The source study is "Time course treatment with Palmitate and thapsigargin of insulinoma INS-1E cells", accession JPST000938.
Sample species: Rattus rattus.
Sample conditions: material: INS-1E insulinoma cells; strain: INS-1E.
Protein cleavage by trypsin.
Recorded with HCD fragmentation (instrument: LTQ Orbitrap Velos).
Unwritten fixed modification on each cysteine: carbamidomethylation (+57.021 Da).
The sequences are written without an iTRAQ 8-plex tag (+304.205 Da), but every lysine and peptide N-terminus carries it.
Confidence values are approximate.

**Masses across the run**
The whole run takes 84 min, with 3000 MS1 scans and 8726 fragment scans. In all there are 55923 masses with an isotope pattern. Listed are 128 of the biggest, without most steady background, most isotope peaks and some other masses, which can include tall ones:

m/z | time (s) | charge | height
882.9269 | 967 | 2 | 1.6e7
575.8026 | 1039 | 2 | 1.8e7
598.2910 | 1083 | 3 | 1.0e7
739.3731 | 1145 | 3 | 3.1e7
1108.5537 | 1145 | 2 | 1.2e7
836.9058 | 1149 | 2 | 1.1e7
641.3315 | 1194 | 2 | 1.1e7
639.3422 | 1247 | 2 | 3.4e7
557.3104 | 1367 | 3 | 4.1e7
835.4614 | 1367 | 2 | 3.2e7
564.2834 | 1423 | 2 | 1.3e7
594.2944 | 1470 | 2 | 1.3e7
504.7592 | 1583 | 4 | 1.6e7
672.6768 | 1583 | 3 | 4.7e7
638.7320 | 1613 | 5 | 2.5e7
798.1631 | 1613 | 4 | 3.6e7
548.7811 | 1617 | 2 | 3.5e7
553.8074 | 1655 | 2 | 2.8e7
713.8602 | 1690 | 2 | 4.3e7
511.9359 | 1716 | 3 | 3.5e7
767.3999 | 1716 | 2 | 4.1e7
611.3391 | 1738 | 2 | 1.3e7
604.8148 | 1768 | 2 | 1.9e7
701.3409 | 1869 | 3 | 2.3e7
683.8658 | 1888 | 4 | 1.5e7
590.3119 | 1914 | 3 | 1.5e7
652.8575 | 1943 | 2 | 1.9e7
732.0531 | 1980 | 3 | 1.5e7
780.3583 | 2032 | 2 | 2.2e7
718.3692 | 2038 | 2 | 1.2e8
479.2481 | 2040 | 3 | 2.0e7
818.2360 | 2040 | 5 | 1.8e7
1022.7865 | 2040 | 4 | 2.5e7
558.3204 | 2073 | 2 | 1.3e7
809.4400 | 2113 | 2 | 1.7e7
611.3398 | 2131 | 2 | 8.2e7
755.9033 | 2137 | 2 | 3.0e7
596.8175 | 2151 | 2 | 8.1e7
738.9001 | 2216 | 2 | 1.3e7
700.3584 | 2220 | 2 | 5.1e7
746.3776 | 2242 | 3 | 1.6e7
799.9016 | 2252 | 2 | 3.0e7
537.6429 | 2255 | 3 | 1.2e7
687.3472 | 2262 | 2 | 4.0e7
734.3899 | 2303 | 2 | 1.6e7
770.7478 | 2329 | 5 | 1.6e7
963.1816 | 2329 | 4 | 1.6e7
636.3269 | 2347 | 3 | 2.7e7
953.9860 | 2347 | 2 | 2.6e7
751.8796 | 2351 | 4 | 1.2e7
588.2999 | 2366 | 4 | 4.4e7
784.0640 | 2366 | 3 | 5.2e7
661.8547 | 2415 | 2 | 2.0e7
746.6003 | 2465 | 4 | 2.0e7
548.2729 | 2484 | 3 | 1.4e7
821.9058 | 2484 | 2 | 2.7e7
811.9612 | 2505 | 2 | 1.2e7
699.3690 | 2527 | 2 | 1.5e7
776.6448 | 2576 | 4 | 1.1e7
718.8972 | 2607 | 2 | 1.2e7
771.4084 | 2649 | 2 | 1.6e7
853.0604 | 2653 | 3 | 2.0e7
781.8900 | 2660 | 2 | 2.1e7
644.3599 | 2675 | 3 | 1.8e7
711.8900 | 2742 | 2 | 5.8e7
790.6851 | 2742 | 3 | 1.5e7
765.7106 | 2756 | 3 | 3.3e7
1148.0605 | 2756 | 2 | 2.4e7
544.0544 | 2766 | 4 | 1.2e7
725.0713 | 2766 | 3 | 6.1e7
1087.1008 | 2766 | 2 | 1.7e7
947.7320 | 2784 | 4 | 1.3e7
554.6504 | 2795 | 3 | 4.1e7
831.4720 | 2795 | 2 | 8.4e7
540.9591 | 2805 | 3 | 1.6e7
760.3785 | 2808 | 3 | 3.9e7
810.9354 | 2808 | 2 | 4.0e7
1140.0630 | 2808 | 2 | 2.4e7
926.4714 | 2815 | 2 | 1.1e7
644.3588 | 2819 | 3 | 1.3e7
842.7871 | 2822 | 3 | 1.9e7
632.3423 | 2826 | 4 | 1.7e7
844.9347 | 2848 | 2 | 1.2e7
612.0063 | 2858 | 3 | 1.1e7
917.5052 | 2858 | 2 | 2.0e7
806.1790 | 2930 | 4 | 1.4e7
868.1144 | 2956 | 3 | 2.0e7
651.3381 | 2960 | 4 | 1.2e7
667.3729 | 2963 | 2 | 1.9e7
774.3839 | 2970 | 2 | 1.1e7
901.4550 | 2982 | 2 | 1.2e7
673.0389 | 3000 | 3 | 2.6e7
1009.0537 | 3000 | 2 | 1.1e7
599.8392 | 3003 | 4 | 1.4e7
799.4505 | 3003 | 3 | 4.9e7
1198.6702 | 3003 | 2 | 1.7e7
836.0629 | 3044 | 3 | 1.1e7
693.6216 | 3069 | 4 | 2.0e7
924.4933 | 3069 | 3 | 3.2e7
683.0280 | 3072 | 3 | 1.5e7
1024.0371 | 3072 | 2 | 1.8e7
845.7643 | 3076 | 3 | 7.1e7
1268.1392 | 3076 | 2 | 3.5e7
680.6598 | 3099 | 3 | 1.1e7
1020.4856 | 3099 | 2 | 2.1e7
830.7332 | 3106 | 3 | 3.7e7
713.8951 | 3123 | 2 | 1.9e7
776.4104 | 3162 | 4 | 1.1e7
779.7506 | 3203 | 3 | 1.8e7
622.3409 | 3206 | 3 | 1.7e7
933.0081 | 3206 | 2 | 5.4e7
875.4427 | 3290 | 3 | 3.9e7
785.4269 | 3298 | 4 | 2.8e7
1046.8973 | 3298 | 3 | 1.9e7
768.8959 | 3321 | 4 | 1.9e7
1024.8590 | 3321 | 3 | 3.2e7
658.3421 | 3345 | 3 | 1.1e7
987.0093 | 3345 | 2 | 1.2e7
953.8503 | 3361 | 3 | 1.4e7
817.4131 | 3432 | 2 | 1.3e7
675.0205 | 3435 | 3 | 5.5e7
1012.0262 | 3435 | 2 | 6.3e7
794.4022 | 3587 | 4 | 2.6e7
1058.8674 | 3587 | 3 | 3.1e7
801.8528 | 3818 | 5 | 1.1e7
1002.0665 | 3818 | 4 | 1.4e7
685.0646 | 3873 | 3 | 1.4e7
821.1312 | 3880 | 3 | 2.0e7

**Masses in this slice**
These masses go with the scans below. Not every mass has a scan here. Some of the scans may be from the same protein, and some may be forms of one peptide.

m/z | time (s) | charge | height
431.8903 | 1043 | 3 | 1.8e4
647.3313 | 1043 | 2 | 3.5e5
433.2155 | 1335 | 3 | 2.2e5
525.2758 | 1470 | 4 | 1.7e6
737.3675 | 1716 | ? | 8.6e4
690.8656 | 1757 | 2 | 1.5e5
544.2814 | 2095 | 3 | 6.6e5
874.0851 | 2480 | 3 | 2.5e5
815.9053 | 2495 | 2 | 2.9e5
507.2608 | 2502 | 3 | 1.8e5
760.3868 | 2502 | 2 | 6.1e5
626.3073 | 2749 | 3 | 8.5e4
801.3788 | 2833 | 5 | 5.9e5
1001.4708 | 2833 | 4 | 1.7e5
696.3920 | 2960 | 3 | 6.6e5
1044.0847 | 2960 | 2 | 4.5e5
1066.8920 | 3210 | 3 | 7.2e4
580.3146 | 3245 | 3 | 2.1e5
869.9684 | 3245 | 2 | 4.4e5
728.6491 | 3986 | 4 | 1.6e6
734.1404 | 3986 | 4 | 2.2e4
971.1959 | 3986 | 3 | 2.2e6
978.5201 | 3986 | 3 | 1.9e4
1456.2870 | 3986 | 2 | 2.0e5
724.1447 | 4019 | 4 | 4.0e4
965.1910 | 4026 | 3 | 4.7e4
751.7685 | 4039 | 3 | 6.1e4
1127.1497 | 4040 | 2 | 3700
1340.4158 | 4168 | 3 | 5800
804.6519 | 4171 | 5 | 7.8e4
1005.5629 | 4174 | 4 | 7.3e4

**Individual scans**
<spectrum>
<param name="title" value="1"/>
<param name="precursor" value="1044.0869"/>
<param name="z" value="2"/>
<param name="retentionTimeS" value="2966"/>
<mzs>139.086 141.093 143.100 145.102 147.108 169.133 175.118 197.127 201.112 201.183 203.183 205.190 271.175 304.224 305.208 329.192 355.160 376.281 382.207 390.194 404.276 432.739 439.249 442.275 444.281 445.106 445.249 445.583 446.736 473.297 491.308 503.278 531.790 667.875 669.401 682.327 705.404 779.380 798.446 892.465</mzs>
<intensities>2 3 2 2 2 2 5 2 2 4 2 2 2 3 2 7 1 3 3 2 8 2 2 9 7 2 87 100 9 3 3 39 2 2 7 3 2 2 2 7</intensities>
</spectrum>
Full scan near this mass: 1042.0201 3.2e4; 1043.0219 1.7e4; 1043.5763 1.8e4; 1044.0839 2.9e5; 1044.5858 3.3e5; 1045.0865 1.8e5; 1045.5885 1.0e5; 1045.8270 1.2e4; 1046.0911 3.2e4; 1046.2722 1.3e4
Peak assignments: y1 (175.118), y2-NH3 (271.175), intact tag (305.208), a1 (376.281), b1 (404.276), b2 (491.308), y6 (669.401), b4 (705.404), y7 (798.446)
Suggested sequence: VSVN(deam)GTVVVEEPVGQLR (probable, 85%)
Protein: Phosphoribosylformylglycinamidine synthase (Pfas, D4AB17, Rattus norvegicus)

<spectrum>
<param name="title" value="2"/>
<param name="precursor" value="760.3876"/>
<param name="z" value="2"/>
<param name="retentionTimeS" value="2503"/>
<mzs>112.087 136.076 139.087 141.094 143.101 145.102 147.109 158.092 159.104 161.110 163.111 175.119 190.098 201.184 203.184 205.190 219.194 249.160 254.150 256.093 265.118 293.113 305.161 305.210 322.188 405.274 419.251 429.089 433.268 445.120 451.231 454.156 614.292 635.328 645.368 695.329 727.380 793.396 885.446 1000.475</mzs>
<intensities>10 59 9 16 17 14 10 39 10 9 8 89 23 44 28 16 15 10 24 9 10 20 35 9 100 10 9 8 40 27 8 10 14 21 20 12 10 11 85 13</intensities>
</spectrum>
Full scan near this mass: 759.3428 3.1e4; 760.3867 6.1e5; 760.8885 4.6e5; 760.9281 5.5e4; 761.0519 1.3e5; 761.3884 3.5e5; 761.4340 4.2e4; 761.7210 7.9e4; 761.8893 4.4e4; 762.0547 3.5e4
Peak assignments: R-NH3 immonium (112.087), Y immonium (136.076), y1-NH3 (158.092), y1 (175.119), YE-CO internal (265.118), YE internal (293.113), y2-NH3 (305.161), intact tag (305.210), y2 (322.188), a1 (405.274), b1 (433.268), y3 (451.231), y4 (614.292), b3 (635.328), y5 (727.380), b5 (793.396), y7 (885.446), y8 (1000.475)
Suggested sequence: QSDGTLYEFR (secure, 99%)
Protein: Nipsnap homolog 3A (C. elegans) (Nipsnap3b, A0A8I6G695, Rattus norvegicus)

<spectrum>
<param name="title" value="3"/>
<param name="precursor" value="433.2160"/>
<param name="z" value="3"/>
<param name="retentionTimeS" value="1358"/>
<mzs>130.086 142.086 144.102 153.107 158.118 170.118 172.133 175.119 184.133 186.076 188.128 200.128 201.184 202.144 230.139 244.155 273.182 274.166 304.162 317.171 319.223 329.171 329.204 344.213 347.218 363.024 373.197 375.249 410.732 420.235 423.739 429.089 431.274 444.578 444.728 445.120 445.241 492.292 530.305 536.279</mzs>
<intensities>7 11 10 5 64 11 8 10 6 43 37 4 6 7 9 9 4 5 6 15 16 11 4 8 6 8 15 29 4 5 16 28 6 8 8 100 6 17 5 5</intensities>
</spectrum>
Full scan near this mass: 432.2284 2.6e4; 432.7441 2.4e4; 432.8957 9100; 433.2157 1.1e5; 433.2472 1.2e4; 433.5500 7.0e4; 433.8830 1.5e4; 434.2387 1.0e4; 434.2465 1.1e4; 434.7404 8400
Peak assignments: none
Suggested sequence: unidentified

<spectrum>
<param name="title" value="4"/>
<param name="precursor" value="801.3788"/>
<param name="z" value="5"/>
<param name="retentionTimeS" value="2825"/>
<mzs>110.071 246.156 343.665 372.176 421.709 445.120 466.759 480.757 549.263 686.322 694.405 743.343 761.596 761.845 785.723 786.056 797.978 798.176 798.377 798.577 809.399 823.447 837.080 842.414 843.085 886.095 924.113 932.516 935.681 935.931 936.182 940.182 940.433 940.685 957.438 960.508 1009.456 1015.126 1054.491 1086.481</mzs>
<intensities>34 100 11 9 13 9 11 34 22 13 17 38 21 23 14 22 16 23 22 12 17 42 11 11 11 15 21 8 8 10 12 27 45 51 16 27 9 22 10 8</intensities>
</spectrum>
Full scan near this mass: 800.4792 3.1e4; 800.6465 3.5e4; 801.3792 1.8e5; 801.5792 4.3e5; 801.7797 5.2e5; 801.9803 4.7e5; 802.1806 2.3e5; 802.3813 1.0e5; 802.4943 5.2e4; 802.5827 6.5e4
Peak assignments: H immonium (110.071), y2 (246.156), y6++ (343.665), y7++ (372.176), y8++ (421.709), b5++ (480.757), y5 (549.263), y6 (686.322), b3 (694.405), y7 (743.343), b19+++ (785.723), b19+++ 13C (786.056), prec-NH3^5 (797.978), prec-NH3^5 13C (798.176), prec-NH3^5 13C2 (798.377), prec-NH3^5 13C3 (798.577), b20+++ (809.399), b4 (823.447), y8 (842.414), b21+++ (843.085), b22+++ (886.095), b23+++ (924.113), a5 (932.516), y9 (957.438), b5 (960.508), y29+++ (1015.126), b26+++ (1054.491), y10 (1086.481)
Suggested sequence: FLEEHPGGEEVLREQAGGDATENFEDVGHSTDAR (probable, 90%)
Protein: Cytochrome b5 (Cyb5a, P00173, Rattus norvegicus)

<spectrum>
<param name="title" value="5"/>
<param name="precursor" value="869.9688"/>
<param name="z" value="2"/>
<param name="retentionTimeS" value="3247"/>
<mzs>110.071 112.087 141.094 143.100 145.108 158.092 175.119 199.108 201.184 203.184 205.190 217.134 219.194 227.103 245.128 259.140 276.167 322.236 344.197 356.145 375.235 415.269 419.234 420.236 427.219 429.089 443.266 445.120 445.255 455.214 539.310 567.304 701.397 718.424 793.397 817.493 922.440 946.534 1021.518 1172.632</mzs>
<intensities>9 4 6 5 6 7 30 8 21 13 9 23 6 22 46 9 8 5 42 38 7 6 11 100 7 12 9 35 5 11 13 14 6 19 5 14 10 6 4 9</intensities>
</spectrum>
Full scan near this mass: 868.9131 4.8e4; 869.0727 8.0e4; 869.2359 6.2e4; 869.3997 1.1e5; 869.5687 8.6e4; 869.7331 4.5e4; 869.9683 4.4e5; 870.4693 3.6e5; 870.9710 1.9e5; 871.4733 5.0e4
Peak assignments: R-NH3 immonium (112.087), y1-NH3 (158.092), y1 (175.119), PE-CO internal (199.108), FP-CO internal (217.134), PE internal (227.103), FP internal (245.128), y2-NH3 (259.140), y2 (276.167), VPF internal (344.197), PEE internal (356.145), y3 (375.235), b1 (420.236), VPFV internal (443.266), PEEV internal (455.214), a2 (539.310), b2 (567.304), y6-NH3 (701.397), y6 (718.424), b4 (793.397), y7 (817.493), b5 (922.440), y8 (946.534), b6 (1021.518), y10 (1172.632)
Suggested sequence: DFPEEVPFVVTR (secure, 99%)
Protein: Gem-interacting protein (Gmip, D3ZA46, Rattus norvegicus)

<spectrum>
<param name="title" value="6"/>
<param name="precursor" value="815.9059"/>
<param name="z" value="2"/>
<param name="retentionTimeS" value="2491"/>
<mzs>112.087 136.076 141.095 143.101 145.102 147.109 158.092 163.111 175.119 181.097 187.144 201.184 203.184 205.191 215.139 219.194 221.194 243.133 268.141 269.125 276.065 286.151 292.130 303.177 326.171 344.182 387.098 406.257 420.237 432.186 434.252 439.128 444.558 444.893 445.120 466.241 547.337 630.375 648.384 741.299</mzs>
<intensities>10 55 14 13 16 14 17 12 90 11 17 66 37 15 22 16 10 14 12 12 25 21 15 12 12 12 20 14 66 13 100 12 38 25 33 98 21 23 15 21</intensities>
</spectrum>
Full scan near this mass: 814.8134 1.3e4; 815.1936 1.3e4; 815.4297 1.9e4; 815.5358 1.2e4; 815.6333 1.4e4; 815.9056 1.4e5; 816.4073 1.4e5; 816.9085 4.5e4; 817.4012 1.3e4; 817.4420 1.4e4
Peak assignments: R-NH3 immonium (112.087), Y immonium (136.076), y1-NH3 (158.092), y1 (175.119), LT-CO internal (187.144), LT internal (215.139), LE internal (243.133), CD internal (276.065), y2-NH3 (286.151), YQ internal (292.130), y2 (303.177), TLE-H2O internal (326.171), TLE internal (344.182), a1 (406.257), b1 (434.252), CDY internal (439.128), y3 (466.241), b2 (547.337), b3-H2O (630.375), b3 (648.384), y5 (741.299)
Suggested sequence: ELTLECDYQR (secure, 99%)
Protein: Atypical kinase COQ8A, mitochondrial (Coq8a, Q5BJQ0, Rattus norvegicus)

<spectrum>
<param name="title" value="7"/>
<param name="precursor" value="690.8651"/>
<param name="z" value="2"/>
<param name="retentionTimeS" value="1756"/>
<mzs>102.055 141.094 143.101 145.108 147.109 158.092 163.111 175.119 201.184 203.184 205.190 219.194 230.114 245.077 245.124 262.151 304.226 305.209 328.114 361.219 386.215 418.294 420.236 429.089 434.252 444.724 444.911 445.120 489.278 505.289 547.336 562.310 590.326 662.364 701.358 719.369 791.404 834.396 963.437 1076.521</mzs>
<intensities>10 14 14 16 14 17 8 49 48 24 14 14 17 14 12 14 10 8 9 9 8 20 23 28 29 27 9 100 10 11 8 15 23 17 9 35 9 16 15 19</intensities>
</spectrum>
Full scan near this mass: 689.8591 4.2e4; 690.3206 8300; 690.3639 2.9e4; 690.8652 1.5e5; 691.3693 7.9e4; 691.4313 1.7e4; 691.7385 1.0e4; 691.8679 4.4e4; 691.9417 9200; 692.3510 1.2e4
Peak assignments: E immonium (102.055), y1-NH3 (158.092), y1 (175.119), y2-NH3 (245.124), y2 (262.151), intact tag (305.209), y3 (361.219), b1 (418.294), y4 (489.278), b2 (547.336), y5 (590.326), b3 (662.364), y6-H2O (701.358), y6 (719.369), b4 (791.404), y7 (834.396), y8 (963.437)
Suggested sequence: IEDETQVSR (secure, 99%)
Protein: Mediator of RNA polymerase II transcription subunit 22 (Med22, A0JPN6, Rattus norvegicus)

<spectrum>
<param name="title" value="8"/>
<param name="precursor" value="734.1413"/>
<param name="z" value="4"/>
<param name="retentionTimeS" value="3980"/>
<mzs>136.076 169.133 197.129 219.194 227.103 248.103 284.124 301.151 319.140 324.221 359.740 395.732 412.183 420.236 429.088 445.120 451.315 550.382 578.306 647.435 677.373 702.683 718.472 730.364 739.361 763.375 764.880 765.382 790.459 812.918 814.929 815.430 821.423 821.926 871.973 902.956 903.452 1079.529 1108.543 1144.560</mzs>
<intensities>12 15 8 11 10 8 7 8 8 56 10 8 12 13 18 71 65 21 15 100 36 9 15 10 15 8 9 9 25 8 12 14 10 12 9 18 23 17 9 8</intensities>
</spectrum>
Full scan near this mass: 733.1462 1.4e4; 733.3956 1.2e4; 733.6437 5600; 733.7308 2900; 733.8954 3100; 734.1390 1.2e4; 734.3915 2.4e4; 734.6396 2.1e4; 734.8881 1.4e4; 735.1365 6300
Peak assignments: Y immonium (136.076), PV-CO internal (169.133), PV internal (197.129), y3++ (324.221), y4++ (359.740), b1 (420.236), y1 (451.315), y2 (550.382), b3 (578.306), y3 (647.435), b4 (677.373), y4 (718.472), b5 (790.459), y12++ (814.929), y12++ 13C (815.430), b7 (1079.529)
Suggested sequence: DGTVLCELINSLYPEGQAPVK plus a sodium ion in place of a proton (+21.982 Da), site not determined (probable, 90%)
Protein: Transgelin-2 (Tagln2, Q5XFX0, Rattus norvegicus)

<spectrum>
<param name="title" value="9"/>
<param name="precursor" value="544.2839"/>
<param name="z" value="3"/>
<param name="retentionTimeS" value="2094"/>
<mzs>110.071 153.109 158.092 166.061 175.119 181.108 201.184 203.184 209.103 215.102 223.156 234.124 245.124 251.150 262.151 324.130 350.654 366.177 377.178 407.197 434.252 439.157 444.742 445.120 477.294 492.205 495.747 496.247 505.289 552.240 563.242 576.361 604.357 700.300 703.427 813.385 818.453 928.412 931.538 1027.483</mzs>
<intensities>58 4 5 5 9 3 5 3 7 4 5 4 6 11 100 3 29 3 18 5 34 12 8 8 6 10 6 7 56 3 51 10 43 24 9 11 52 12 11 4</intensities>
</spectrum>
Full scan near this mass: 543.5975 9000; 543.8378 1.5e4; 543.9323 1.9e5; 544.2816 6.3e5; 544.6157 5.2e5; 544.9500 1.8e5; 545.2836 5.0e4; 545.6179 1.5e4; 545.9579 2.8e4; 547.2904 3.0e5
Peak assignments: H immonium (110.071), y1-NH3 (158.092), y1 (175.119), HA-CO internal (181.108), HA internal (209.103), VD internal (215.102), LH-CO internal (223.156), y2-NH3 (245.124), LH internal (251.150), y2 (262.151), HAD internal (324.130), y6++ (350.654), DLH internal (366.177), y3 (377.178), y7++ (407.197), b1 (434.252), HADD internal (439.157), a2 (477.294), y4 (492.205), b2 (505.289), y5 (563.242), a3 (576.361), b3 (604.357), y6 (700.300), b4 (703.427), y7 (813.385), b5 (818.453), y8 (928.412), b6 (931.538), y9 (1027.483)
Suggested sequence: EAVVDLHADDSR (secure, 99%)
Protein: Apoptotic chromatin condensation inducer 1 (Acin1, A0A8I5Y5F2, Rattus norvegicus)

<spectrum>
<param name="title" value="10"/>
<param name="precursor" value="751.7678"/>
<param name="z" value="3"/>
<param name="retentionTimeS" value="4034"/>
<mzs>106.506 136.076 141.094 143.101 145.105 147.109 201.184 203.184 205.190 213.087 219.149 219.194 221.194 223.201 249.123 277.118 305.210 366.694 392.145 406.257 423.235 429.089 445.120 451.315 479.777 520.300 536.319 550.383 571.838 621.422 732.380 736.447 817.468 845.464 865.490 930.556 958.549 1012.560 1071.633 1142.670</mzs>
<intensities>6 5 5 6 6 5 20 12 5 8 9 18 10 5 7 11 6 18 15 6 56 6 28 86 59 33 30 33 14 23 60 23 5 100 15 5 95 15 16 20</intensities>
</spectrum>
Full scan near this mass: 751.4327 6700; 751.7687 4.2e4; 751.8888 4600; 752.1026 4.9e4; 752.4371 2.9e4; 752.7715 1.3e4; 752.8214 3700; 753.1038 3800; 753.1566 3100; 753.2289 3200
Peak assignments: PD internal (213.087), FE-CO internal (249.123), FE internal (277.118), intact tag (305.210), FED internal (392.145), b1 (406.257), y1 (451.315), b2 (520.300), y2 (550.383), y3 (621.422), b4 (732.380), y4 (736.447), a5 (817.468), b5 (845.464), y5 (865.490), a6 (930.556), b6 (958.549), y6 (1012.560), b7 (1071.633), b8 (1142.670)
Suggested sequence: TNPDLLLAVFEDAVK (secure, 99%)
Protein: Zinc finger, C3H1-type containing (Zfc3h1, A0A8I6A504, Rattus norvegicus)

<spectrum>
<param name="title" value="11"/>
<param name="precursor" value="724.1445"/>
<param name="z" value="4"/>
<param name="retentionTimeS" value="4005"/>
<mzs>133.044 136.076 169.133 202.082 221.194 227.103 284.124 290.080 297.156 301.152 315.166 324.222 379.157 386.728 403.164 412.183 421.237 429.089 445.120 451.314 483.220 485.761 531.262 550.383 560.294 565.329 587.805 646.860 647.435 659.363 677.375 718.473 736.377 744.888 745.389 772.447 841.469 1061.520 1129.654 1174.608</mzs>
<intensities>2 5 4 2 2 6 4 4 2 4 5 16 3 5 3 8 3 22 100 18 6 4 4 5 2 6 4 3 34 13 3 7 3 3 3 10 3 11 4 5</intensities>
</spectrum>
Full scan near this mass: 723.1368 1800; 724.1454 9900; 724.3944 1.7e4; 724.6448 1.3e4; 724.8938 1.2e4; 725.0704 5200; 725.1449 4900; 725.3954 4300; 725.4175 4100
Peak assignments: C(cam) immonium (133.044), Y immonium (136.076), PEG internal (284.124), QAP internal (297.156), INS internal (315.166), y3++ (324.222), LCE internal (403.164), PEGQ internal (412.183), y1 (451.314), PEGQA internal (483.220), y2 (550.383), b3 (560.294), y8++ (565.329), y9++ (646.860), y3 (647.435), b4 (659.363), y4 (718.473), b5 (772.447), b7 (1061.520), y8 (1129.654), b8 (1174.608)
Suggested sequence: DGT(-h2o)VLCELINSLYPEGQAPVK (uncertain, 45%); or D(-h2o)GTVLCELINSLYPEGQAPVK (uncertain, 40%)
Protein: Transgelin-2 (Tagln2, Q5XFX0, Rattus norvegicus)

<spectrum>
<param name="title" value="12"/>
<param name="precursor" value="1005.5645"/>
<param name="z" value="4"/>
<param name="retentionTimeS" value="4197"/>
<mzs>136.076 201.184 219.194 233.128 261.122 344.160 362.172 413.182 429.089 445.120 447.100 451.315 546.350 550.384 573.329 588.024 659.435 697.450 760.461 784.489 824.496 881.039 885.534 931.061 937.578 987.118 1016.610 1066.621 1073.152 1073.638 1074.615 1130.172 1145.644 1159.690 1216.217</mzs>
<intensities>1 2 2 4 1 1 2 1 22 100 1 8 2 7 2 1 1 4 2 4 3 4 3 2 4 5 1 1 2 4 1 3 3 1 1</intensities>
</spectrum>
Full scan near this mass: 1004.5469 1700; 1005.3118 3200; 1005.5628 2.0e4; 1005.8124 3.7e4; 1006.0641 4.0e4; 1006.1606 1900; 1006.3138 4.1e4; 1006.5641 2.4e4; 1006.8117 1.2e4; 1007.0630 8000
Peak assignments: Y immonium (136.076), PYT-H2O internal (344.160), PYT internal (362.172), y1 (451.315), b2 (546.350), y2 (550.384), y7++ (573.329), b3 (659.435), y3 (697.450), b8++ (760.461), y4 (784.489), b9++ (824.496), b10++ (881.039), y5 (885.534), b11++ (937.578), b12++ (987.118), b6 (1016.610), b14++ (1073.152), b14++ 13C (1073.638), y7 (1145.644)
Suggested sequence: QIIVEEAKQILVGDIGDTVEDPYTSFVK (secure, 99%)
Protein: Cofilin 2, muscle (Predicted), isoform CRA_b (Cfl2, A6HBL2, Rattus norvegicus)

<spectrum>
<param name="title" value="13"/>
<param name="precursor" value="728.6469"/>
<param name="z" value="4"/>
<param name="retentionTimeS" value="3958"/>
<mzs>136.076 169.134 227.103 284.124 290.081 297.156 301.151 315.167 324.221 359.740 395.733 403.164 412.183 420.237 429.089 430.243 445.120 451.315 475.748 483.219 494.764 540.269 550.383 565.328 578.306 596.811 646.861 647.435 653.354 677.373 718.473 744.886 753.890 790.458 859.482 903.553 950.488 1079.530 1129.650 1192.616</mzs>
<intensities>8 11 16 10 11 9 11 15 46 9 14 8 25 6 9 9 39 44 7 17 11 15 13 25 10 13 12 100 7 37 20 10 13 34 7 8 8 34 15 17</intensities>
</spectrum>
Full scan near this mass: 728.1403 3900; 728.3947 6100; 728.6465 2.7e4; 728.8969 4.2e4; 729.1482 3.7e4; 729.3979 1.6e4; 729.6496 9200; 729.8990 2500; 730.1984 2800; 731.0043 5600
Relative to scan 8, this peptide measures about 21.98 Da lighter. Shared peaks include that scan's b5, b7, y1, y2, y3, y3++, y4 and y4++.
Peak assignments: Y immonium (136.076), PE internal (227.103), PEG internal (284.124), CE internal (290.081), QAP internal (297.156), INS internal (315.167), y3++ (324.221), y4++ (359.740), LCE internal (403.164), PEGQ internal (412.183), b1 (420.237), y1 (451.315), PEGQA internal (483.219), y2 (550.383), y8++ (565.328), b3 (578.306), y9++ (646.861), y3 (647.435), b4 (677.373), y4 (718.473), b5 (790.458), y6 (903.553), b6 (950.488), b7 (1079.530), y8 (1129.650), b8 (1192.616)
Suggested sequence: DGTVLCELINSLYPEGQAPVK (secure, 99%)
Protein: Transgelin-2 (Tagln2, Q5XFX0, Rattus norvegicus)

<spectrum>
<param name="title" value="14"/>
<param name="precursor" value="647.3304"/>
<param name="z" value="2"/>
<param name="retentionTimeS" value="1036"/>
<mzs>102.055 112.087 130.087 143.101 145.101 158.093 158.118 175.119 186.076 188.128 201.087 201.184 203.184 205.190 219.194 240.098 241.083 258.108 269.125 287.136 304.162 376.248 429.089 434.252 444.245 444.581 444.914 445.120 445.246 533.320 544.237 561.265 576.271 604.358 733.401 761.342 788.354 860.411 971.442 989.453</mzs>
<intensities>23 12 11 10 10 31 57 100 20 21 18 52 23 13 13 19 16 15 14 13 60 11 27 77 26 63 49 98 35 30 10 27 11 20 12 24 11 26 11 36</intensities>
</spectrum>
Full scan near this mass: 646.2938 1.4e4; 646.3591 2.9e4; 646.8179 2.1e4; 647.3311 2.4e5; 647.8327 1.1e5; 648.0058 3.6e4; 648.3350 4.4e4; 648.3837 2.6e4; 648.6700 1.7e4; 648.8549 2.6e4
Peak assignments: E immonium (102.055), R-NH3 immonium (112.087), y1-NH3 (158.093), y1 (175.119), y2-NH3 (287.136), y2 (304.162), b1 (434.252), b2 (533.320), y4-NH3 (544.237), y4 (561.265), b3 (604.358), b4 (733.401), y6 (761.342), y7 (860.411)
Suggested sequence: EVAEQEER (secure, 99%)
Protein: Epsin-2 (Epn2, Q9Z1Z3, Rattus norvegicus)

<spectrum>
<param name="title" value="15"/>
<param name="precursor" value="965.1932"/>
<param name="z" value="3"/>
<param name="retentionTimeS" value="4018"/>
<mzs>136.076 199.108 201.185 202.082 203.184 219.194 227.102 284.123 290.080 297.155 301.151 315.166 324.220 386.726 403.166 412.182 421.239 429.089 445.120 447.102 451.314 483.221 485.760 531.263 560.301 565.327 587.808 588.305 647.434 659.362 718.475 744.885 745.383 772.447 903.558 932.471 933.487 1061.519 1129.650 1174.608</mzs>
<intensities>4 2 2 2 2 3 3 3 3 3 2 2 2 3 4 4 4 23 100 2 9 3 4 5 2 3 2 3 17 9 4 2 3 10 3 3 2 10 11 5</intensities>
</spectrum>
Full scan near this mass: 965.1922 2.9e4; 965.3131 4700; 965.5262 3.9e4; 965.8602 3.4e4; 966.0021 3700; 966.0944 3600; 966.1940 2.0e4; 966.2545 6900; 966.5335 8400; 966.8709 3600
Peak assignments: Y immonium (136.076), PEG internal (284.123), QAP internal (297.155), INS internal (315.166), y3++ (324.220), LCE internal (403.166), PEGQ internal (412.182), y1 (451.314), PEGQA internal (483.221), b3 (560.301), y8++ (565.327), y3 (647.434), b4 (659.362), y4 (718.475), b5 (772.447), y6 (903.558), b6 (932.471), b6 13C (933.487), b7 (1061.519), y8 (1129.650), b8 (1174.608)
Suggested sequence: DGT(-h2o)VLCELINSLYPEGQAPVK (uncertain, 45%); or D(-h2o)GTVLCELINSLYPEGQAPVK (uncertain, 40%)
Protein: Transgelin-2 (Tagln2, Q5XFX0, Rattus norvegicus)

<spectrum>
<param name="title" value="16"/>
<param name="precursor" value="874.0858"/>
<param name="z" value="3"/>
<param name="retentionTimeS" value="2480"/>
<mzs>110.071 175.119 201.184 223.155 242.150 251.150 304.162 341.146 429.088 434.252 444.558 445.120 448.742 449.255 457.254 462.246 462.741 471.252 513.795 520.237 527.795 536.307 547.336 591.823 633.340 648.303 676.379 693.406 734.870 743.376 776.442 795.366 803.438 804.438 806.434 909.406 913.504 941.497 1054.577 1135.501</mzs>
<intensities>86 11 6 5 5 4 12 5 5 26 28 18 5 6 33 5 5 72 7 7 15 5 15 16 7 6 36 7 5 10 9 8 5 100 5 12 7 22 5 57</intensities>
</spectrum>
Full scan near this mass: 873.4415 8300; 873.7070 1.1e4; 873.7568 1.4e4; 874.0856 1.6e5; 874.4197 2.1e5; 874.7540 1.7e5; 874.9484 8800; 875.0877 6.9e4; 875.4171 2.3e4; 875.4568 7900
Peak assignments: H immonium (110.071), y1 (175.119), HI-CO internal (223.155), IQ internal (242.150), HI internal (251.150), y2 (304.162), PEN internal (341.146), b1 (434.252), b5-H2O++ (462.246), b5-NH3++ (462.741), b5++ (471.252), y4 (520.237), b6++ (527.795), b2 (547.336), b7++ (591.823), b8-H2O++ (633.340), b3 (676.379), b10-NH3++ (734.870), b10++ (743.376), a4 (776.442), y6 (795.366), b4 (804.438), y7 (909.406), a5 (913.504), b5 (941.497), b6 (1054.577), y9 (1135.501)
Suggested sequence: ELEQHIQTSDPENFQSEER (secure, 99%)
Protein: Ubiquitin carboxyl-terminal hydrolase 47 (Usp47, A0A8I6A571, Rattus norvegicus)

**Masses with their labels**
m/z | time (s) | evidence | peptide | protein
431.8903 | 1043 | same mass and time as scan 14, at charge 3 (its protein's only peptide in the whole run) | EVAEQEER | Epn2 (rests on one peptide)
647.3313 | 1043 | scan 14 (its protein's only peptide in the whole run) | EVAEQEER | Epn2 (rests on one peptide)
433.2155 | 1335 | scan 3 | not assigned | -
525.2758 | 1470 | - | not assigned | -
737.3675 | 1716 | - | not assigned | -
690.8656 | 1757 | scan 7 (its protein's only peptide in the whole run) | IEDETQVSR | Med22 (rests on one peptide)
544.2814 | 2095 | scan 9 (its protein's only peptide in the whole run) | EAVVDLHADDSR | Acin1 (rests on one peptide)
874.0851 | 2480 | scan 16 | ELEQHIQTSDPENFQSEER | Usp47
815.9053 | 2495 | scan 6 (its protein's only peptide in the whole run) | ELTLECDYQR | Coq8a (rests on one peptide)
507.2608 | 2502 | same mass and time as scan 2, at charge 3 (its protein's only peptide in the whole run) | QSDGTLYEFR | Nipsnap3b (rests on one peptide)
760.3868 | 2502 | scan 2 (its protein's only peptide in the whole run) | QSDGTLYEFR | Nipsnap3b (rests on one peptide)
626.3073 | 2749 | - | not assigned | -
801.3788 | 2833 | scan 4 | FLEEHPGGEEVLREQAGGDATENFEDVGHSTDAR | Cyb5a
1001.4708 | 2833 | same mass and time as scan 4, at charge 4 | FLEEHPGGEEVLREQAGGDATENFEDVGHSTDAR | Cyb5a
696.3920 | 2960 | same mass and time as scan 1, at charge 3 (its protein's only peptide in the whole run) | VSVN(deam)GTVVVEEPVGQLR | Pfas (rests on one peptide)
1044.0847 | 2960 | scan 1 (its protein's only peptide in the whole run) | VSVN(deam)GTVVVEEPVGQLR | Pfas (rests on one peptide)
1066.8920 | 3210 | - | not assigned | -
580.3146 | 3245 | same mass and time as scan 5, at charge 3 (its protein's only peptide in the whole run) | DFPEEVPFVVTR | Gmip (rests on one peptide)
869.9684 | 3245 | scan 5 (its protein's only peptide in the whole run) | DFPEEVPFVVTR | Gmip (rests on one peptide)
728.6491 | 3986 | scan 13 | DGTVLCELINSLYPEGQAPVK | Tagln2
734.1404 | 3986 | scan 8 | DGTVLCELINSLYPEGQAPVK with a sodium ion in place of a proton (+21.982 Da); the site is not settled | Tagln2
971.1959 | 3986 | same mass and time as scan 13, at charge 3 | DGTVLCELINSLYPEGQAPVK | Tagln2
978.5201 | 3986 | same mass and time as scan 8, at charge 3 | DGTVLCELINSLYPEGQAPVK plus a sodium ion in place of a proton (+21.982 Da), site not determined | Tagln2
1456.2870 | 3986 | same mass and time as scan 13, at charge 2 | DGTVLCELINSLYPEGQAPVK | Tagln2
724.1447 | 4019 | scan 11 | DGT(-h2o)VLCELINSLYPEGQAPVK (site uncertain) | Tagln2
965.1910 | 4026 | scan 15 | DGT(-h2o)VLCELINSLYPEGQAPVK (site uncertain) | Tagln2
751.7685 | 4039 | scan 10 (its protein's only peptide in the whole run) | TNPDLLLAVFEDAVK | Zfc3h1 (rests on one peptide)
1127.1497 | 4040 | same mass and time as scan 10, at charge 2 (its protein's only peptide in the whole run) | TNPDLLLAVFEDAVK | Zfc3h1 (rests on one peptide)
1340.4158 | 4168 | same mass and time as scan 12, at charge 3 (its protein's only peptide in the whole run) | QIIVEEAKQILVGDIGDTVEDPYTSFVK | Cfl2 (rests on one peptide)
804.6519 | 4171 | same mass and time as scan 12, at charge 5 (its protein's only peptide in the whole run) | QIIVEEAKQILVGDIGDTVEDPYTSFVK | Cfl2 (rests on one peptide)
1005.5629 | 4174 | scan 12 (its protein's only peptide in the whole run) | QIIVEEAKQILVGDIGDTVEDPYTSFVK | Cfl2 (rests on one peptide)